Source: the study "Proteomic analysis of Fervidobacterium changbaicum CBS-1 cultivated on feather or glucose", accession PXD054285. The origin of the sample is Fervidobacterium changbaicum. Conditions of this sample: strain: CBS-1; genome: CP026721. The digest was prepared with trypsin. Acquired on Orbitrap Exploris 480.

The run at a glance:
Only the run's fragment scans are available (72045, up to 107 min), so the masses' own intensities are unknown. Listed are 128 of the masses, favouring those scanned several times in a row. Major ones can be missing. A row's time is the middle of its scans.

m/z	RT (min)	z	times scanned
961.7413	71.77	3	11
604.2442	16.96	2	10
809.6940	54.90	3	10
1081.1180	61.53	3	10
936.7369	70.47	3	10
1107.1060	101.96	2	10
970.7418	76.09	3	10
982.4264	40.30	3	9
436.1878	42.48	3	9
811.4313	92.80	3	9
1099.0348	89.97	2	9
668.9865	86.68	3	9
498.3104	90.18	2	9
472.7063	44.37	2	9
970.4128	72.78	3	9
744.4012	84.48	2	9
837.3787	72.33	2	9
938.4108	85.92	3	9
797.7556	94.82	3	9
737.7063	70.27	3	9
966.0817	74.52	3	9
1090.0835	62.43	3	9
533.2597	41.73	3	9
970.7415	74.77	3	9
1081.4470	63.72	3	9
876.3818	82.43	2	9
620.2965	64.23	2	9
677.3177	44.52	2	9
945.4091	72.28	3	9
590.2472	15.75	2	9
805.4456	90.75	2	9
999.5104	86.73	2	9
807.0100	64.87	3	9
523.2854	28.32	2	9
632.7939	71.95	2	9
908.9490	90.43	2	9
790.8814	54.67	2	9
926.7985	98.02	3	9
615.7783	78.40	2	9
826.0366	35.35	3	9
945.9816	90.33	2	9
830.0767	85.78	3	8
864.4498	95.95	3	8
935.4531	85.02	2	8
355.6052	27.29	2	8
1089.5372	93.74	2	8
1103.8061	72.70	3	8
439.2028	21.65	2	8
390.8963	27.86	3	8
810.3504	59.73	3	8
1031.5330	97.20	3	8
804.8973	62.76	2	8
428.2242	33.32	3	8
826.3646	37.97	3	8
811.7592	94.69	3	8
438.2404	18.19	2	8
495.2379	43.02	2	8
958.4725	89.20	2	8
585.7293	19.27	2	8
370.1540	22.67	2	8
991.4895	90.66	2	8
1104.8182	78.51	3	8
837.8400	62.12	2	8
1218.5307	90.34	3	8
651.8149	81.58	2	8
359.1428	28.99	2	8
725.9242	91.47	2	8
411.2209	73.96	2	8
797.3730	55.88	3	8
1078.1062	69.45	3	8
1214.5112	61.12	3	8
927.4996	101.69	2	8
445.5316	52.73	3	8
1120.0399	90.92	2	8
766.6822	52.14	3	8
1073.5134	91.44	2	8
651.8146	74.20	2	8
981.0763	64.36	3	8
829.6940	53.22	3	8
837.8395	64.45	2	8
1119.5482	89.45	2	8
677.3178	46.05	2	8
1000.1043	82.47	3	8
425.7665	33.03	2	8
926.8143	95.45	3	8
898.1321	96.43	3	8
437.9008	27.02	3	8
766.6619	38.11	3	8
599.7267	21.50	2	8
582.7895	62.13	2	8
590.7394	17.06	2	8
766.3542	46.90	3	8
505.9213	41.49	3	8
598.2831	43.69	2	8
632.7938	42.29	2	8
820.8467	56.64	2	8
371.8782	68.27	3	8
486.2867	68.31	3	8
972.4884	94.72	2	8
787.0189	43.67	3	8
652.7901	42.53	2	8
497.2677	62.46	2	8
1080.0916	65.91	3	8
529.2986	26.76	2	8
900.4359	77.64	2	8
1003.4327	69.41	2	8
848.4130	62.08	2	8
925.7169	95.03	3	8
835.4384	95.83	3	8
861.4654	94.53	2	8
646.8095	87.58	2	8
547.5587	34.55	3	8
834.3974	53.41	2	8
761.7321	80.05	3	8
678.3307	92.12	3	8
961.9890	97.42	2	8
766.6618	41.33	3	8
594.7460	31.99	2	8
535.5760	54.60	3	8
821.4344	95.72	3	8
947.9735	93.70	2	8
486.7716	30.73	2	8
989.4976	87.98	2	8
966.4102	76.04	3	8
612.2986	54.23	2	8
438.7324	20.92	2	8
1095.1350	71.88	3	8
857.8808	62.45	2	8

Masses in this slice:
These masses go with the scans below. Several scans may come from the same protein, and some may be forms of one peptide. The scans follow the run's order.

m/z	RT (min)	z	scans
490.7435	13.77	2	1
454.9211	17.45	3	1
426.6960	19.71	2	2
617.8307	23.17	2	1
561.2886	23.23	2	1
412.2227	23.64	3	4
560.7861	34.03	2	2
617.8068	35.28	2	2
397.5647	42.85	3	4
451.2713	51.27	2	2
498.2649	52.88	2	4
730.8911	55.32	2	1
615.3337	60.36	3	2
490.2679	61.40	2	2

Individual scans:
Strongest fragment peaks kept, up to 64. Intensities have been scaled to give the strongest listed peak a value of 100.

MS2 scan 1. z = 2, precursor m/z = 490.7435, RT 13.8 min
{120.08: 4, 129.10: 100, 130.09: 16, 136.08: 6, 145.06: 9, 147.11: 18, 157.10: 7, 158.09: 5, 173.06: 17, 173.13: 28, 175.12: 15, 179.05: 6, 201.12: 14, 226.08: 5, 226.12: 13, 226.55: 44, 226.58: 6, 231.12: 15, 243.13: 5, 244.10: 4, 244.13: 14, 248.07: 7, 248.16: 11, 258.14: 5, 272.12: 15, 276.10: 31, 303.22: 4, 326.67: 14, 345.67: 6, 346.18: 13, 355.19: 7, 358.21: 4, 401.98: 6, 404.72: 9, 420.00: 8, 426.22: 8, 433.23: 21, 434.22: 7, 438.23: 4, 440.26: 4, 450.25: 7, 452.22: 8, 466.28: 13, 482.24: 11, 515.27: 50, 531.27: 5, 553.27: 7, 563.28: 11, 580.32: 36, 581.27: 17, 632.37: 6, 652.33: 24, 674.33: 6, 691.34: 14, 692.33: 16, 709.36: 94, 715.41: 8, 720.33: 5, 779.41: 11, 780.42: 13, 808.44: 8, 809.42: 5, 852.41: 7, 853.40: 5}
Best candidate: DGVENYRK (99%)
Interpreted peaks: y1-H2O+ = 129.10, y1-NH3+ = 130.09, Imm-Y = 136.08, a2+ = 145.06, y1+ = 147.11, b2+ = 173.06, a3+ = 244.13, b3+ = 272.12, y2+ = 303.22, y5-H2O++ = 346.18, y5++ = 355.19, y6++ = 404.72, y7++ = 433.23, y3+ = 466.28, y4+ = 580.32, y5-NH3+ = 692.33, y5+ = 709.36, y6+ = 808.44

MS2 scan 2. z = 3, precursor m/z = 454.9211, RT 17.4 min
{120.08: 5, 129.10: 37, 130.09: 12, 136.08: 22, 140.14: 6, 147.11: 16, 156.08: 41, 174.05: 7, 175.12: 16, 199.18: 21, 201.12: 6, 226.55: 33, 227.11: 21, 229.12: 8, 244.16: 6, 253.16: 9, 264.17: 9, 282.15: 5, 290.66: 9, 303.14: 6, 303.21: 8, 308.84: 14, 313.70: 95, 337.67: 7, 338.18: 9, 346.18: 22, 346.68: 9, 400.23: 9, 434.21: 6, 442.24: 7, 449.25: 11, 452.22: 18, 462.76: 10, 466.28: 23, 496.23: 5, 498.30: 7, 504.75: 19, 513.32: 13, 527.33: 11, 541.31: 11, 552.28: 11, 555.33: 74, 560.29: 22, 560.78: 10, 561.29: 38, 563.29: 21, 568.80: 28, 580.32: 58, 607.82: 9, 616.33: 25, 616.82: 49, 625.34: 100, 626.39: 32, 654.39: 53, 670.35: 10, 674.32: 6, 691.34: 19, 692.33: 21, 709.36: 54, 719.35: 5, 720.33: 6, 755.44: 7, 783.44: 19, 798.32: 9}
Against scan 1, this peptide measures about 382.27 Da heavier. Recurring here: that scan's y1+, y2+, y3+, y4+ and y5+. Moved by the same mass: scan 1's b2+ to 555.33 (b5+ here), b3+ to 654.39 (b6+ here).
Best candidate: IIRDGVENYRK (99%)
Interpreted peaks: y1-H2O+ = 129.10, y1-NH3+ = 130.09, Imm-Y = 136.08, y1+ = 147.11, a2+ = 199.18, internal VE-CO = 201.12, internal VE = 229.12, y4-NH3++ = 282.15, y4++ = 290.66, y2+ = 303.21, y5-H2O++ = 346.18, internal NYR = 434.21, internal IRDG = 442.24, b8++ = 449.25, y3+ = 466.28, b4+ = 498.30, a5+ = 527.33, b5+ = 555.33, y4-NH3+ = 563.29, y9++ = 568.80, y4+ = 580.32, y10-H2O++ = 616.33, y10-NH3++ = 616.82, y10++ = 625.34, b6+ = 654.39, y5-NH3+ = 692.33, y5+ = 709.36, a7+ = 755.44, b7+ = 783.44

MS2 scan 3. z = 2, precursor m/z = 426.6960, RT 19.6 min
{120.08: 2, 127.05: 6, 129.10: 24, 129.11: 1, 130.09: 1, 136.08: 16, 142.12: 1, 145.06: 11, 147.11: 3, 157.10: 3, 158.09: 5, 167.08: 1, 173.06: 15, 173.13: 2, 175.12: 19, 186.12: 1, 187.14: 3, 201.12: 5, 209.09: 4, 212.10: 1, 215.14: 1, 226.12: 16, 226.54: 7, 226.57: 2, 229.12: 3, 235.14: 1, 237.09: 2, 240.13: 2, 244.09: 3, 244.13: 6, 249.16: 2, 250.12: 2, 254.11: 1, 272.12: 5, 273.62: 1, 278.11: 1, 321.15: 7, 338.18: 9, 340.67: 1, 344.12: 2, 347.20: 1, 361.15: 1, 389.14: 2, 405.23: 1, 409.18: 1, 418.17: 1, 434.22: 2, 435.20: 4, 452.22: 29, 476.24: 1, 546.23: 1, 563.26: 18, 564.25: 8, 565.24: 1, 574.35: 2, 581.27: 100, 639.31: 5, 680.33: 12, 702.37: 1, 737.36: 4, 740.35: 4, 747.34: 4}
Against scan 1, the neutral mass is about 128.09 Da lighter. The peaks in common include that scan's b2+ and b3+. Shifted by that mass: scan 1's y2+ to 175.12 (y1+ here), y3+ to 338.18 (y2+ here), y4+ to 452.22 (y3+ here), y5+ to 581.27 (y4+ here), y6+ to 680.33 (y5+ here).
Best candidate: DGVENYR (99%)
Interpreted peaks: internal GV-CO = 129.10, Imm-R = 129.11, Imm-Y = 136.08, a2+ = 145.06, internal GV = 157.10, y1-NH3+ = 158.09, b2+ = 173.06, y1+ = 175.12, internal VE-CO = 201.12, internal VE = 229.12, internal EN = 244.09, a3+ = 244.13, internal NY-CO = 250.12, b3-H2O+ = 254.11, b3+ = 272.12, internal NY = 278.11, y2-NH3+ = 321.15, y2+ = 338.18, y5++ = 340.67, y3-H2O+ = 434.22, y3-NH3+ = 435.20, y3+ = 452.22, y4-H2O+ = 563.26, y4+ = 581.27, y5+ = 680.33, y6+ = 737.36

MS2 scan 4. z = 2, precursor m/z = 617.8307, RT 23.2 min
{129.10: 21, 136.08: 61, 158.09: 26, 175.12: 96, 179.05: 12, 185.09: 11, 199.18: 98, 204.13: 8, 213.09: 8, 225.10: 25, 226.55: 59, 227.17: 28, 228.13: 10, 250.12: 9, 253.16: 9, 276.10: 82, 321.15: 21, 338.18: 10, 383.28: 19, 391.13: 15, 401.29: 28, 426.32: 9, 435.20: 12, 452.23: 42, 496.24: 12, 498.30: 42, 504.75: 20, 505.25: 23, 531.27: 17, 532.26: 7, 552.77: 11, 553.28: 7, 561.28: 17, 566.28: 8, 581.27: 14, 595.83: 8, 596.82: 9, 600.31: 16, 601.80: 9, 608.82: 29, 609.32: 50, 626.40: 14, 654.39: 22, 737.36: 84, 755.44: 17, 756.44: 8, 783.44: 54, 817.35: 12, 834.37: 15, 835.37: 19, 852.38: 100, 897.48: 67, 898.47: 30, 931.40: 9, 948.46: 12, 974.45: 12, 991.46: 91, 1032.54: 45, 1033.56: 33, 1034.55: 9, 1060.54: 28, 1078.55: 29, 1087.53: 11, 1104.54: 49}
Relative to scan 2, the neutral mass is about 128.09 Da lighter. Recurring here: that scan's b4+, b6+ and b7+. Shifted by that mass, divided by the ion's charge: that scan's y2+ to 175.12 (y1+ here), y3+ to 338.18 (y2+ here), y4+ to 452.23 (y3+ here), y5+ to 581.27 (y4+ here), y9++ to 504.75 (y8++ here).
Best candidate: IIRDGVENYR (99%)
Interpreted peaks: Imm-Y = 136.08, y1-NH3+ = 158.09, y1+ = 175.12, a2+ = 199.18, b2+ = 227.17, y2-NH3+ = 321.15, y2+ = 338.18, b3+ = 383.28, y3-NH3+ = 435.20, y3+ = 452.23, y8-NH3++ = 496.24, b4+ = 498.30, y8++ = 504.75, y8++ M+1 = 505.25, y9-NH3++ = 552.77, y9++ = 561.28, y4+ = 581.27, p-H2O++ = 608.82, p-NH3++ = 609.32, a6+ = 626.40, b6+ = 654.39, y6+ = 737.36, a7+ = 755.44, b7+ = 783.44, y7-H2O+ = 834.37, y7+ = 852.38, b8+ = 897.48, y8-NH3+ = 991.46, a9+ = 1032.54, b9+ = 1060.54, y9-NH3+ = 1104.54

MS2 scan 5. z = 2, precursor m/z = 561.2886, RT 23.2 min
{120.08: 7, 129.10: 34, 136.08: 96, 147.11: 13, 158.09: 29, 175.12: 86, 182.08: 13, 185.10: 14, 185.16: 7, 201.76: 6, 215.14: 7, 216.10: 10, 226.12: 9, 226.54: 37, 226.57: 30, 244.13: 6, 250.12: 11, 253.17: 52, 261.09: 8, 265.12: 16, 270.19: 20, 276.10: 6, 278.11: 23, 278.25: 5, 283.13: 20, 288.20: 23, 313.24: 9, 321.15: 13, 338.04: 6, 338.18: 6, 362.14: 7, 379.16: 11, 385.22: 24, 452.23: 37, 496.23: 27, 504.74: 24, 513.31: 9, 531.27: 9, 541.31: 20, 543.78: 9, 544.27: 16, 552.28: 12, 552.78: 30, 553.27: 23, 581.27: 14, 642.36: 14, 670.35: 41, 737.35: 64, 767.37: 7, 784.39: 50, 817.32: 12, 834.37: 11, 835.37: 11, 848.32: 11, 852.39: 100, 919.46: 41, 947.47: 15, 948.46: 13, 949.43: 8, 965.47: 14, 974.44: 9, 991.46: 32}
Compared with scan 4, this peptide measures about 113.08 Da lighter. Recurring here: scan 4's y1+, y2+, y3+, y4+, y6+, y7+ and y8++. Shifted by that mass: that scan's b3+ to 270.19 (b2+ here), b4+ to 385.22 (b3+ here), b6+ to 541.31 (b5+ here), b7+ to 670.35 (b6+ here), b8+ to 784.39 (b7+ here).
Best candidate: IRDGVENYR (99%)
Interpreted peaks: Imm-Y = 136.08, y1-NH3+ = 158.09, y1+ = 175.12, internal NY-CO = 250.12, b2-NH3+ = 253.17, b2+ = 270.19, internal NY = 278.11, y2-NH3+ = 321.15, y2+ = 338.18, b3+ = 385.22, y3+ = 452.23, y8-NH3++ = 496.23, y8++ = 504.74, a5+ = 513.31, b5+ = 541.31, p-H2O++ = 552.28, p-NH3++ = 552.78, y4+ = 581.27, b6+ = 670.35, y6+ = 737.35, b7-NH3+ = 767.37, b7+ = 784.39, y7-H2O+ = 834.37, y7-NH3+ = 835.37, y7+ = 852.39, a8+ = 919.46, b8+ = 947.47, y8-NH3+ = 991.46

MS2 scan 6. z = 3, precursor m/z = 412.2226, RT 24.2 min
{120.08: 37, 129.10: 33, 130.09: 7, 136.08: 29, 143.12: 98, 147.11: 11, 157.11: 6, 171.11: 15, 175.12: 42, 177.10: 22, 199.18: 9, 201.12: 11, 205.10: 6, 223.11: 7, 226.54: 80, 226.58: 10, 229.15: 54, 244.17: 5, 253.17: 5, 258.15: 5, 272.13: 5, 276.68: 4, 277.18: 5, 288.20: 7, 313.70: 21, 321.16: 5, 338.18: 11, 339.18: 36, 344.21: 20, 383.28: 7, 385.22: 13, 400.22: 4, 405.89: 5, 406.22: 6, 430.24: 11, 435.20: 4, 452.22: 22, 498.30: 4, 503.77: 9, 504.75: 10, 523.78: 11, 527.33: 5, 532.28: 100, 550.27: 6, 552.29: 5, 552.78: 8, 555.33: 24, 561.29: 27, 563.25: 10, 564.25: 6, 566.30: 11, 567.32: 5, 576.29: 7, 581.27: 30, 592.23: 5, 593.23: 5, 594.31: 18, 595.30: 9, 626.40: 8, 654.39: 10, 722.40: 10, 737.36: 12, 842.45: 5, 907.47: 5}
The same neutral mass as scan 4, at another charge. Shared peaks include scan 4's b6+, y1+, y2+, y3+, y4+, y6+, y8++ and y9++.
Best candidate: IIRDGVENYR (99%)
Interpreted peaks: Imm-Y = 136.08, y1-H2O+ = 157.11, y1+ = 175.12, a2+ = 199.18, y2-NH3+ = 321.16, y2+ = 338.18, b3+ = 383.28, internal IRD = 385.22, p-H2O+++ = 406.22, y3-NH3+ = 435.20, y3+ = 452.22, b4+ = 498.30, y8++ = 504.75, a5+ = 527.33, y9-NH3++ = 552.78, b5+ = 555.33, y9++ = 561.29, y4-H2O+ = 563.25, y4-NH3+ = 564.25, y4+ = 581.27, a6+ = 626.40, b6+ = 654.39, y6+ = 737.36

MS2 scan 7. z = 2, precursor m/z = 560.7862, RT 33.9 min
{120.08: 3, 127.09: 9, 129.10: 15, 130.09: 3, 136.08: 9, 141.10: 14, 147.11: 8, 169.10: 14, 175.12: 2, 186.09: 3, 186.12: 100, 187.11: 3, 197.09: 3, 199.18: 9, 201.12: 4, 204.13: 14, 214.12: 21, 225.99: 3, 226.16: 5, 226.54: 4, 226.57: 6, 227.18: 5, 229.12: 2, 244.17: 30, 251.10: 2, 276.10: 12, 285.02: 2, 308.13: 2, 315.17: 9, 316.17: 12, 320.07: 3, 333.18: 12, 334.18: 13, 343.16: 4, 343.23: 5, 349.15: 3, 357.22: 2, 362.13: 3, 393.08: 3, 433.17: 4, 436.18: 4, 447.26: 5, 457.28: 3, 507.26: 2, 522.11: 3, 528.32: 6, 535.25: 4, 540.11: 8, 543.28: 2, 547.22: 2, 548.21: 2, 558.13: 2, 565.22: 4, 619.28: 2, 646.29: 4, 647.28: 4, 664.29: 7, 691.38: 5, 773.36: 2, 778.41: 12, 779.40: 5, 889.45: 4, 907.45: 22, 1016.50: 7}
Best candidate: NVESYANVPK (99%)
Interpreted peaks: y1-H2O+ = 129.10, y1-NH3+ = 130.09, Imm-Y = 136.08, y1+ = 147.11, a2+ = 186.12, b2-NH3+ = 197.09, internal VE-CO = 201.12, b2+ = 214.12, y2-H2O+ = 226.16, internal VE = 229.12, y2+ = 244.17, internal SY = 251.10, a3+ = 315.17, b3+ = 343.16, y3+ = 343.23, internal YAN = 349.15, internal SYAN = 436.18, y4+ = 457.28, y5+ = 528.32, b6-H2O+ = 646.29, b6+ = 664.29, y6+ = 691.38, y7+ = 778.41, y8-H2O+ = 889.45, y8+ = 907.45

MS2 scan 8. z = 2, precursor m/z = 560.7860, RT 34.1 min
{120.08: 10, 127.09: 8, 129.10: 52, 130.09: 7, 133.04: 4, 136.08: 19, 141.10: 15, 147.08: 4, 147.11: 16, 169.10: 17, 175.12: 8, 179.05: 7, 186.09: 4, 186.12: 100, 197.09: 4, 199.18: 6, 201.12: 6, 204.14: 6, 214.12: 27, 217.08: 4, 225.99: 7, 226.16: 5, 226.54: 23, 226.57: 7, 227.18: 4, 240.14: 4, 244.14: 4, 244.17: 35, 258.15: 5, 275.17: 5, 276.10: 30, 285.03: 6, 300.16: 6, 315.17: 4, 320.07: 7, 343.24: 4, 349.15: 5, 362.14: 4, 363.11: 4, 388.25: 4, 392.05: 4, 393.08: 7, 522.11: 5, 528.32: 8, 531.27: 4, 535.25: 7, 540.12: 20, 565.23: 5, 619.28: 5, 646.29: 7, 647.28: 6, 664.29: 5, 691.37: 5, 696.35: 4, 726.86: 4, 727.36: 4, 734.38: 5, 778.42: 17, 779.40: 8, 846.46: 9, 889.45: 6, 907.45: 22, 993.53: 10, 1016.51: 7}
The same precursor as scan 7 and at about the same time. The peaks in common include scan 7's b6+, y1+, y2+, y3+, y5+, y6+, y7+ and y8+.
Best candidate: NVESYANVPK (99%)
Interpreted peaks: y1-H2O+ = 129.10, y1-NH3+ = 130.09, Imm-Y = 136.08, y1+ = 147.11, a2+ = 186.12, b2-NH3+ = 197.09, b2+ = 214.12, internal ES = 217.08, y2-H2O+ = 226.16, y2+ = 244.17, a3+ = 315.17, y3+ = 343.24, internal YAN = 349.15, y5+ = 528.32, b6-H2O+ = 646.29, b6-NH3+ = 647.28, b6+ = 664.29, y6+ = 691.37, y7+ = 778.42, y8-H2O+ = 889.45, y8+ = 907.45

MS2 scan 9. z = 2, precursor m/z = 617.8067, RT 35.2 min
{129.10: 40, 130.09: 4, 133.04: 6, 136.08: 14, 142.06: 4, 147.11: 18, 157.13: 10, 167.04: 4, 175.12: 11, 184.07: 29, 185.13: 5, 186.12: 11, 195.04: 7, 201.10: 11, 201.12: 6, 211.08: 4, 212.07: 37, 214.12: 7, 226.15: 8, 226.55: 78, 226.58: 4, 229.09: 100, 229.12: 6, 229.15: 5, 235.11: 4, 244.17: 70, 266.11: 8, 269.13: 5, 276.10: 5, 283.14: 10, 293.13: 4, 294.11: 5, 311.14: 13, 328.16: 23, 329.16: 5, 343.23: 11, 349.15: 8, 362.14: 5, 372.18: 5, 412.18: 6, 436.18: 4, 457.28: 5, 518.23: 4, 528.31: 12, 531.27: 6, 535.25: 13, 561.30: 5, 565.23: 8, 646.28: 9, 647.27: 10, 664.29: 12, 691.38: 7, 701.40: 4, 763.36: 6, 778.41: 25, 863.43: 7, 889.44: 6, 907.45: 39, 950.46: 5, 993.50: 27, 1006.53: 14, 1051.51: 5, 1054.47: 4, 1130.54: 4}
Compared with scan 7, this peptide measures about 114.04 Da heavier. Recurring here: scan 7's y1+, y2+, y3+, y4+, y5+, y6+, y7+ and y8+. Shifted by that mass: scan 7's b2+ to 328.16 (b3+ here).
Best candidate: NNVESYANVPK (99%)
Interpreted peaks: y1-H2O+ = 129.10, y1-NH3+ = 130.09, Imm-Y = 136.08, y1+ = 147.11, internal NV-CO = 186.12, a2+ = 201.10, b2-H2O+ = 211.08, b2-NH3+ = 212.07, internal NV = 214.12, y2-H2O+ = 226.15, b2+ = 229.09, internal YA = 235.11, y2+ = 244.17, b3-NH3+ = 311.14, b3+ = 328.16, y3+ = 343.23, internal YAN = 349.15, internal SYAN = 436.18, y4+ = 457.28, y5+ = 528.31, y6+ = 691.38, y7+ = 778.41, y8-H2O+ = 889.44, y8+ = 907.45, y9+ = 1006.53

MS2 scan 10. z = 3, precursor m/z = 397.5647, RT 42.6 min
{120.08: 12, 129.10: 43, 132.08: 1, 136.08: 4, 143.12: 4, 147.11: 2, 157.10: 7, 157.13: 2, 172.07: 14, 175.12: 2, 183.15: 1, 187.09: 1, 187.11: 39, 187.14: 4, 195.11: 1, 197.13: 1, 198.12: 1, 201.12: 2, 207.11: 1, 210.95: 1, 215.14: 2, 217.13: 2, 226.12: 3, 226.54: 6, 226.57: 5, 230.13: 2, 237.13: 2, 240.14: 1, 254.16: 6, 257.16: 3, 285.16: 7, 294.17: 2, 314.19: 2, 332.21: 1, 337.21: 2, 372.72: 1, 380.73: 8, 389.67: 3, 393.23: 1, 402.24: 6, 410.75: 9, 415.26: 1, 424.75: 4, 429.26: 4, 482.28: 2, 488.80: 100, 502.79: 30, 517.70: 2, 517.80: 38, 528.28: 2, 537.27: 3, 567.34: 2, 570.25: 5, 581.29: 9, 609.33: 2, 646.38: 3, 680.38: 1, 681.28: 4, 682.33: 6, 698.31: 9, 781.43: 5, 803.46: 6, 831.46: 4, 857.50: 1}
Best candidate: GVPRPRPPFPA (99%)
Interpreted peaks: Imm-F = 120.08, a2+ = 129.10, b2+ = 157.10, y2+ = 187.11, internal PP = 195.11, internal VP = 197.13, internal PR = 254.16, b6++ = 332.21, b7++ = 380.73, b4-NH3+ = 393.23, b8++ = 429.26, b9++ = 502.79, y9++ = 517.80, y5+ = 528.28, b6-NH3+ = 646.38, y7+ = 781.43, b8+ = 857.50

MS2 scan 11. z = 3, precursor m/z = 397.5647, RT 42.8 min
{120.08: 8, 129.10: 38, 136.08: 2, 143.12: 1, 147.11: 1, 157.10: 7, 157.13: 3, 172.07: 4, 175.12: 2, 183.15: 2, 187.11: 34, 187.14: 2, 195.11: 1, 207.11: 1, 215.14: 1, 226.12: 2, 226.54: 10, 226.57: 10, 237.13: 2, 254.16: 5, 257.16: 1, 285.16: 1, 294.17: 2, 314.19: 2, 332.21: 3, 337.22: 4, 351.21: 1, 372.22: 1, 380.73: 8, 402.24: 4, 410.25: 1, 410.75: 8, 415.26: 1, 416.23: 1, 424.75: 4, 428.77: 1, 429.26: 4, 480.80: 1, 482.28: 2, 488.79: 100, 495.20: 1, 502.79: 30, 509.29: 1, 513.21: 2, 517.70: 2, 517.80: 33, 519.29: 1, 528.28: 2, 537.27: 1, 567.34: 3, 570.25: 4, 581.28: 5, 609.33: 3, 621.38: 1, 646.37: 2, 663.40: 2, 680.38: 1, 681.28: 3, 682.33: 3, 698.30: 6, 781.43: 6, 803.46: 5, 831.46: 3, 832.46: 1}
Same precursor as scan 10 and at about the same time. Shared peaks include scan 10's b6++, b7++, b8++, b9++, y2+, y5+, y7+ and y9++.
Best candidate: GVPRPRPPFPA (99%)
Interpreted peaks: Imm-F = 120.08, a2+ = 129.10, b2+ = 157.10, y2+ = 187.11, internal PP = 195.11, internal PR = 254.16, b6++ = 332.21, internal PRP = 351.21, b7-NH3++ = 372.22, b7++ = 380.73, b4+ = 410.25, b8++ = 429.26, b9++ = 502.79, y9++ = 517.80, y5+ = 528.28, b6-NH3+ = 646.37, y7+ = 781.43

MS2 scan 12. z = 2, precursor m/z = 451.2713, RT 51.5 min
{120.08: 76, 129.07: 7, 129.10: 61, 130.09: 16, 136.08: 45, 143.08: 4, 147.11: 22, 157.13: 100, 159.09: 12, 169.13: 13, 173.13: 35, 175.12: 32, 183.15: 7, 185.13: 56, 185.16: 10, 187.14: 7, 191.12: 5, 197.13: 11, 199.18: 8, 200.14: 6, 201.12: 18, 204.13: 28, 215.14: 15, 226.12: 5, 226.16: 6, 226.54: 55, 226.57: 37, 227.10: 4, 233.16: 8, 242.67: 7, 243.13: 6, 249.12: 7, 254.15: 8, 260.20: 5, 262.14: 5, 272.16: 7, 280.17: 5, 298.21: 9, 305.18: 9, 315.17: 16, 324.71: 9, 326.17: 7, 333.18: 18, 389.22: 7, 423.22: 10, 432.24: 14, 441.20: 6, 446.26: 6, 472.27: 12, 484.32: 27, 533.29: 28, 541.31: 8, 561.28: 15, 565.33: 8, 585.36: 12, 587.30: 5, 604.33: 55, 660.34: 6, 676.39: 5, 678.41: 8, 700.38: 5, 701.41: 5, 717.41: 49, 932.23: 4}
Best candidate: ALLASIEGK (99%)
Interpreted peaks: y1-H2O+ = 129.10, y1-NH3+ = 130.09, y1+ = 147.11, a2+ = 157.13, b2+ = 185.13, y2+ = 204.13, internal LAS-H2O = 254.15, internal LAS = 272.16, b3+ = 298.21, y3-H2O+ = 315.17, y3+ = 333.18, y4+ = 446.26, y5+ = 533.29, y6-NH3+ = 587.30, y6+ = 604.33, y7-NH3+ = 700.38, y7+ = 717.41

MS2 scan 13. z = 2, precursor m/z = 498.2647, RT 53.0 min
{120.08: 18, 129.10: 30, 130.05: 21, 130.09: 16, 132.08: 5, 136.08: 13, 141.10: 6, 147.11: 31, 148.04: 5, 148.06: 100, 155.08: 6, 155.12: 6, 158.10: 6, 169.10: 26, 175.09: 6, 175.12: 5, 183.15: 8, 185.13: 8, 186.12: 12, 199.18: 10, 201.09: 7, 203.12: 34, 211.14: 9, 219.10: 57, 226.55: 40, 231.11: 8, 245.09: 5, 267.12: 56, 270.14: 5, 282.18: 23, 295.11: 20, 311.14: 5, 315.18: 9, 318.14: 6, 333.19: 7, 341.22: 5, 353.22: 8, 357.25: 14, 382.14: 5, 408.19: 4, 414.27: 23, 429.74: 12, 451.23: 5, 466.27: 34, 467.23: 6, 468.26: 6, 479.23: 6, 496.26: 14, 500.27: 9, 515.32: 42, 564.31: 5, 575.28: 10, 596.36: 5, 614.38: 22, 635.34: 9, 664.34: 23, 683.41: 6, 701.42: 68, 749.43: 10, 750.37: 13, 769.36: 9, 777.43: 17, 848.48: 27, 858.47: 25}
Best candidate: M[Oxidation]FSVTGPLK (99%)
Interpreted peaks: Imm-F = 120.08, y1-H2O+ = 129.10, y1-NH3+ = 130.09, y1+ = 147.11, b2-CH4SO+ = 231.11, a2+ = 267.12, b2+ = 295.11, b3-CH4SO+ = 318.14, y3+ = 357.25, b3+ = 382.14, y4+ = 414.27, p-CH4SO++ = 466.27, y5+ = 515.32, b6-CH4SO+ = 575.28, y6+ = 614.38, y7-H2O+ = 683.41, y7+ = 701.42, y8+ = 848.48

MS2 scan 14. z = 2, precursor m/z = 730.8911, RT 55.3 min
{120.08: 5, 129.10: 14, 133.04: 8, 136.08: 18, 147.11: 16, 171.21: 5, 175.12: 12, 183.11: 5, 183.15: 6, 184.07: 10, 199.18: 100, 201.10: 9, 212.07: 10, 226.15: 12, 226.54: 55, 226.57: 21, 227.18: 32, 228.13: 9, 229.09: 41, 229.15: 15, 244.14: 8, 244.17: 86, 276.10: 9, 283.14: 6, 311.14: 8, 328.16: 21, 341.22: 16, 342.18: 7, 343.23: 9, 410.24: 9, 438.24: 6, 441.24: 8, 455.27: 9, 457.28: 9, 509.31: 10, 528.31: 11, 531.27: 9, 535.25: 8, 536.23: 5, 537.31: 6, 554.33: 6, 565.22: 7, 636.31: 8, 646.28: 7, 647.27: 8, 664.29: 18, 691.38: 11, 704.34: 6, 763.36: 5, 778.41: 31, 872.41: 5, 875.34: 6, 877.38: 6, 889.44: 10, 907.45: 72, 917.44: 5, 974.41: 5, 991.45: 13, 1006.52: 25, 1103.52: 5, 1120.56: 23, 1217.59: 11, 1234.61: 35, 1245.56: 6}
Compared with scan 9, this peptide measures about 226.17 Da heavier. Shared peaks include that scan's y2+, y3+, y4+, y5+, y6+, y7+, y8+ and y9+. Moved by the same mass: scan 9's b2+ to 455.27 (b4+ here), b3+ to 554.33 (b5+ here).
Best candidate: LINNVESYANVPK (99%)
Interpreted peaks: y1-H2O+ = 129.10, Imm-Y = 136.08, y1+ = 147.11, a2+ = 199.18, internal NN-CO = 201.10, y2-H2O+ = 226.15, b2+ = 227.18, internal IN = 228.13, internal NN = 229.09, y2+ = 244.17, internal NNV = 328.16, b3+ = 341.22, internal INN = 342.18, y3+ = 343.23, b4-NH3+ = 438.24, internal INNV = 441.24, b4+ = 455.27, y4+ = 457.28, y5+ = 528.31, b5-NH3+ = 537.31, b5+ = 554.33, y6+ = 691.38, y7+ = 778.41, y8-H2O+ = 889.44, y8+ = 907.45, y9+ = 1006.52, y10+ = 1120.56, y11-NH3+ = 1217.59, y11+ = 1234.61

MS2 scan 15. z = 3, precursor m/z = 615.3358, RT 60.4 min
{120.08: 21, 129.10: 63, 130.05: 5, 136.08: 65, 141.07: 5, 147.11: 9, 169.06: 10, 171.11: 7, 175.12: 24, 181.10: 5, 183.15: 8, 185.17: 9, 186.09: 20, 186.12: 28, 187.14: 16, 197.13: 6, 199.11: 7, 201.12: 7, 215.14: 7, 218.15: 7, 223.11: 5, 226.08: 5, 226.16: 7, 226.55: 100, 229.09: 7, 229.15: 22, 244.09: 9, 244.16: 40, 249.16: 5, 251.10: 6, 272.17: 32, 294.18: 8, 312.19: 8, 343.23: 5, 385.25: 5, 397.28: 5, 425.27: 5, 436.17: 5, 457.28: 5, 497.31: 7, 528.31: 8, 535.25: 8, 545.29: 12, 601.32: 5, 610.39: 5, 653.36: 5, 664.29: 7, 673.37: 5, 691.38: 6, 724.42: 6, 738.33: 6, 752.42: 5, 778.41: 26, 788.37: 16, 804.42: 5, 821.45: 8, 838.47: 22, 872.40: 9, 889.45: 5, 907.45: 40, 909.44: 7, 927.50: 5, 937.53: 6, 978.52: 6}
Relative to scan 14, the neutral mass is about 383.22 Da heavier. Shared peaks include that scan's y1+, y2+, y3+, y4+, y5+, y6+, y7+ and y8+. Shifted by that mass: that scan's b2+ to 610.39 (b6+ here), b3+ to 724.42 (b7+ here), b4+ to 838.47 (b8+ here), b5+ to 937.53 (b9+ here).
Best candidate: GKPTLINNVESYANVPK (99%)
Interpreted peaks: y1-H2O+ = 129.10, Imm-Y = 136.08, y1+ = 147.11, b2+ = 186.12, y2-H2O+ = 226.16, y2+ = 244.16, b5++ = 249.16, y3+ = 343.23, internal PTLI = 425.27, y4+ = 457.28, b5+ = 497.31, y5+ = 528.31, b6+ = 610.39, internal PTLINN = 653.36, y6+ = 691.38, b7+ = 724.42, y7+ = 778.41, b8-NH3+ = 821.45, b8+ = 838.47, y8-H2O+ = 889.45, y8+ = 907.45, b9+ = 937.53

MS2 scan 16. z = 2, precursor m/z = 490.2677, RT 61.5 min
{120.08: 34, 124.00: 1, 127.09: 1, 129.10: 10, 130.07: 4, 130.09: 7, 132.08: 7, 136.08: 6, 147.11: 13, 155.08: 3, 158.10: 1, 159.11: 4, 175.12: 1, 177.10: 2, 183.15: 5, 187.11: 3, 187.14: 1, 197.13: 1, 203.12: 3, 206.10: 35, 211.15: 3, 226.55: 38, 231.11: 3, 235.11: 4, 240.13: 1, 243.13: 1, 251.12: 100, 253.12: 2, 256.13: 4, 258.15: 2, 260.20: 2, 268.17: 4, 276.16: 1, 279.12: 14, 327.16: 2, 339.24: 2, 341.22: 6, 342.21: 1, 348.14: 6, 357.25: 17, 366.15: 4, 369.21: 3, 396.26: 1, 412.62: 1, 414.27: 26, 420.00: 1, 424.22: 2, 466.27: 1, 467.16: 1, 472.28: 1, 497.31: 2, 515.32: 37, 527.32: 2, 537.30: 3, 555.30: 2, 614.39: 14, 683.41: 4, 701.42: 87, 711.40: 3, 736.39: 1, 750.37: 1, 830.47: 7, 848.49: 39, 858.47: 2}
Against scan 13, this peptide measures about 15.99 Da lighter. The peaks in common include that scan's y1+, y3+, y4+, y5+, y6+, y7+ and y8+. Shifted by that mass: that scan's b2+ to 279.12, b3+ to 366.15.
Best candidate: MFSVTGPLK (99%)
Interpreted peaks: Imm-F = 120.08, internal GP-CO = 127.09, y1-H2O+ = 129.10, y1-NH3+ = 130.09, y1+ = 147.11, internal GP = 155.08, internal SV-CO = 159.11, internal PL-CO = 183.15, internal SV = 187.11, internal PL = 211.15, internal FS = 235.11, internal VTG-H2O = 240.13, a2+ = 251.12, internal TGP = 256.13, internal VTG = 258.15, y2+ = 260.20, internal GPL = 268.17, b2+ = 279.12, y3-H2O+ = 339.24, b3-H2O+ = 348.14, y3+ = 357.25, b3+ = 366.15, internal TGPL = 369.21, y4-H2O+ = 396.26, y4+ = 414.27, y5-H2O+ = 497.31, y5+ = 515.32, y6+ = 614.39, y7-H2O+ = 683.41, y7+ = 701.42, y8-H2O+ = 830.47, y8+ = 848.49

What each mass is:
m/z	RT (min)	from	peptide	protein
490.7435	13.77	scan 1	DGVENYRK	4Fe-4S dicluster domain-containing protein (A0ABX5QUE9)
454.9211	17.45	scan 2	IIRDGVENYRK	4Fe-4S dicluster domain-containing protein (A0ABX5QUE9)
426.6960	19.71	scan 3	DGVENYR	4Fe-4S dicluster domain-containing protein (A0ABX5QUE9)
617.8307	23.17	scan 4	IIRDGVENYR	4Fe-4S dicluster domain-containing protein (A0ABX5QUE9)
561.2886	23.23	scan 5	IRDGVENYR	4Fe-4S dicluster domain-containing protein (A0ABX5QUE9)
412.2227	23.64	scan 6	IIRDGVENYR	4Fe-4S dicluster domain-containing protein (A0ABX5QUE9)
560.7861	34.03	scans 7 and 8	NVESYANVPK	4Fe-4S dicluster domain-containing protein (A0ABX5QUE9)
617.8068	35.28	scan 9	NNVESYANVPK	4Fe-4S dicluster domain-containing protein (A0ABX5QUE9)
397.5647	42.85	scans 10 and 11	GVPRPRPPFPA	4Fe-4S dicluster domain-containing protein (A0ABX5QUE9)
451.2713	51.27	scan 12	ALLASIEGK	4Fe-4S dicluster domain-containing protein (A0ABX5QUE9)
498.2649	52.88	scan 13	M[Oxidation]FSVTGPLK	4Fe-4S dicluster domain-containing protein (A0ABX5QUE9)
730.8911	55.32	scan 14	LINNVESYANVPK	4Fe-4S dicluster domain-containing protein (A0ABX5QUE9)
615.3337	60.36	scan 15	GKPTLINNVESYANVPK	4Fe-4S dicluster domain-containing protein (A0ABX5QUE9)
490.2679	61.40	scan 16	MFSVTGPLK	4Fe-4S dicluster domain-containing protein (A0ABX5QUE9)

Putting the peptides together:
- Scans 1, 2, 3, 4, 5, 6, 7, 8, 9, 10, 11, 12, 13, 14, 15 and 16: 12 peptides of 4Fe-4S dicluster domain-containing protein (CBS1_01715, A0ABX5QUE9). These scans cover residues 316-324, 326-336, 342-369 and 380-388 of its 624 residues.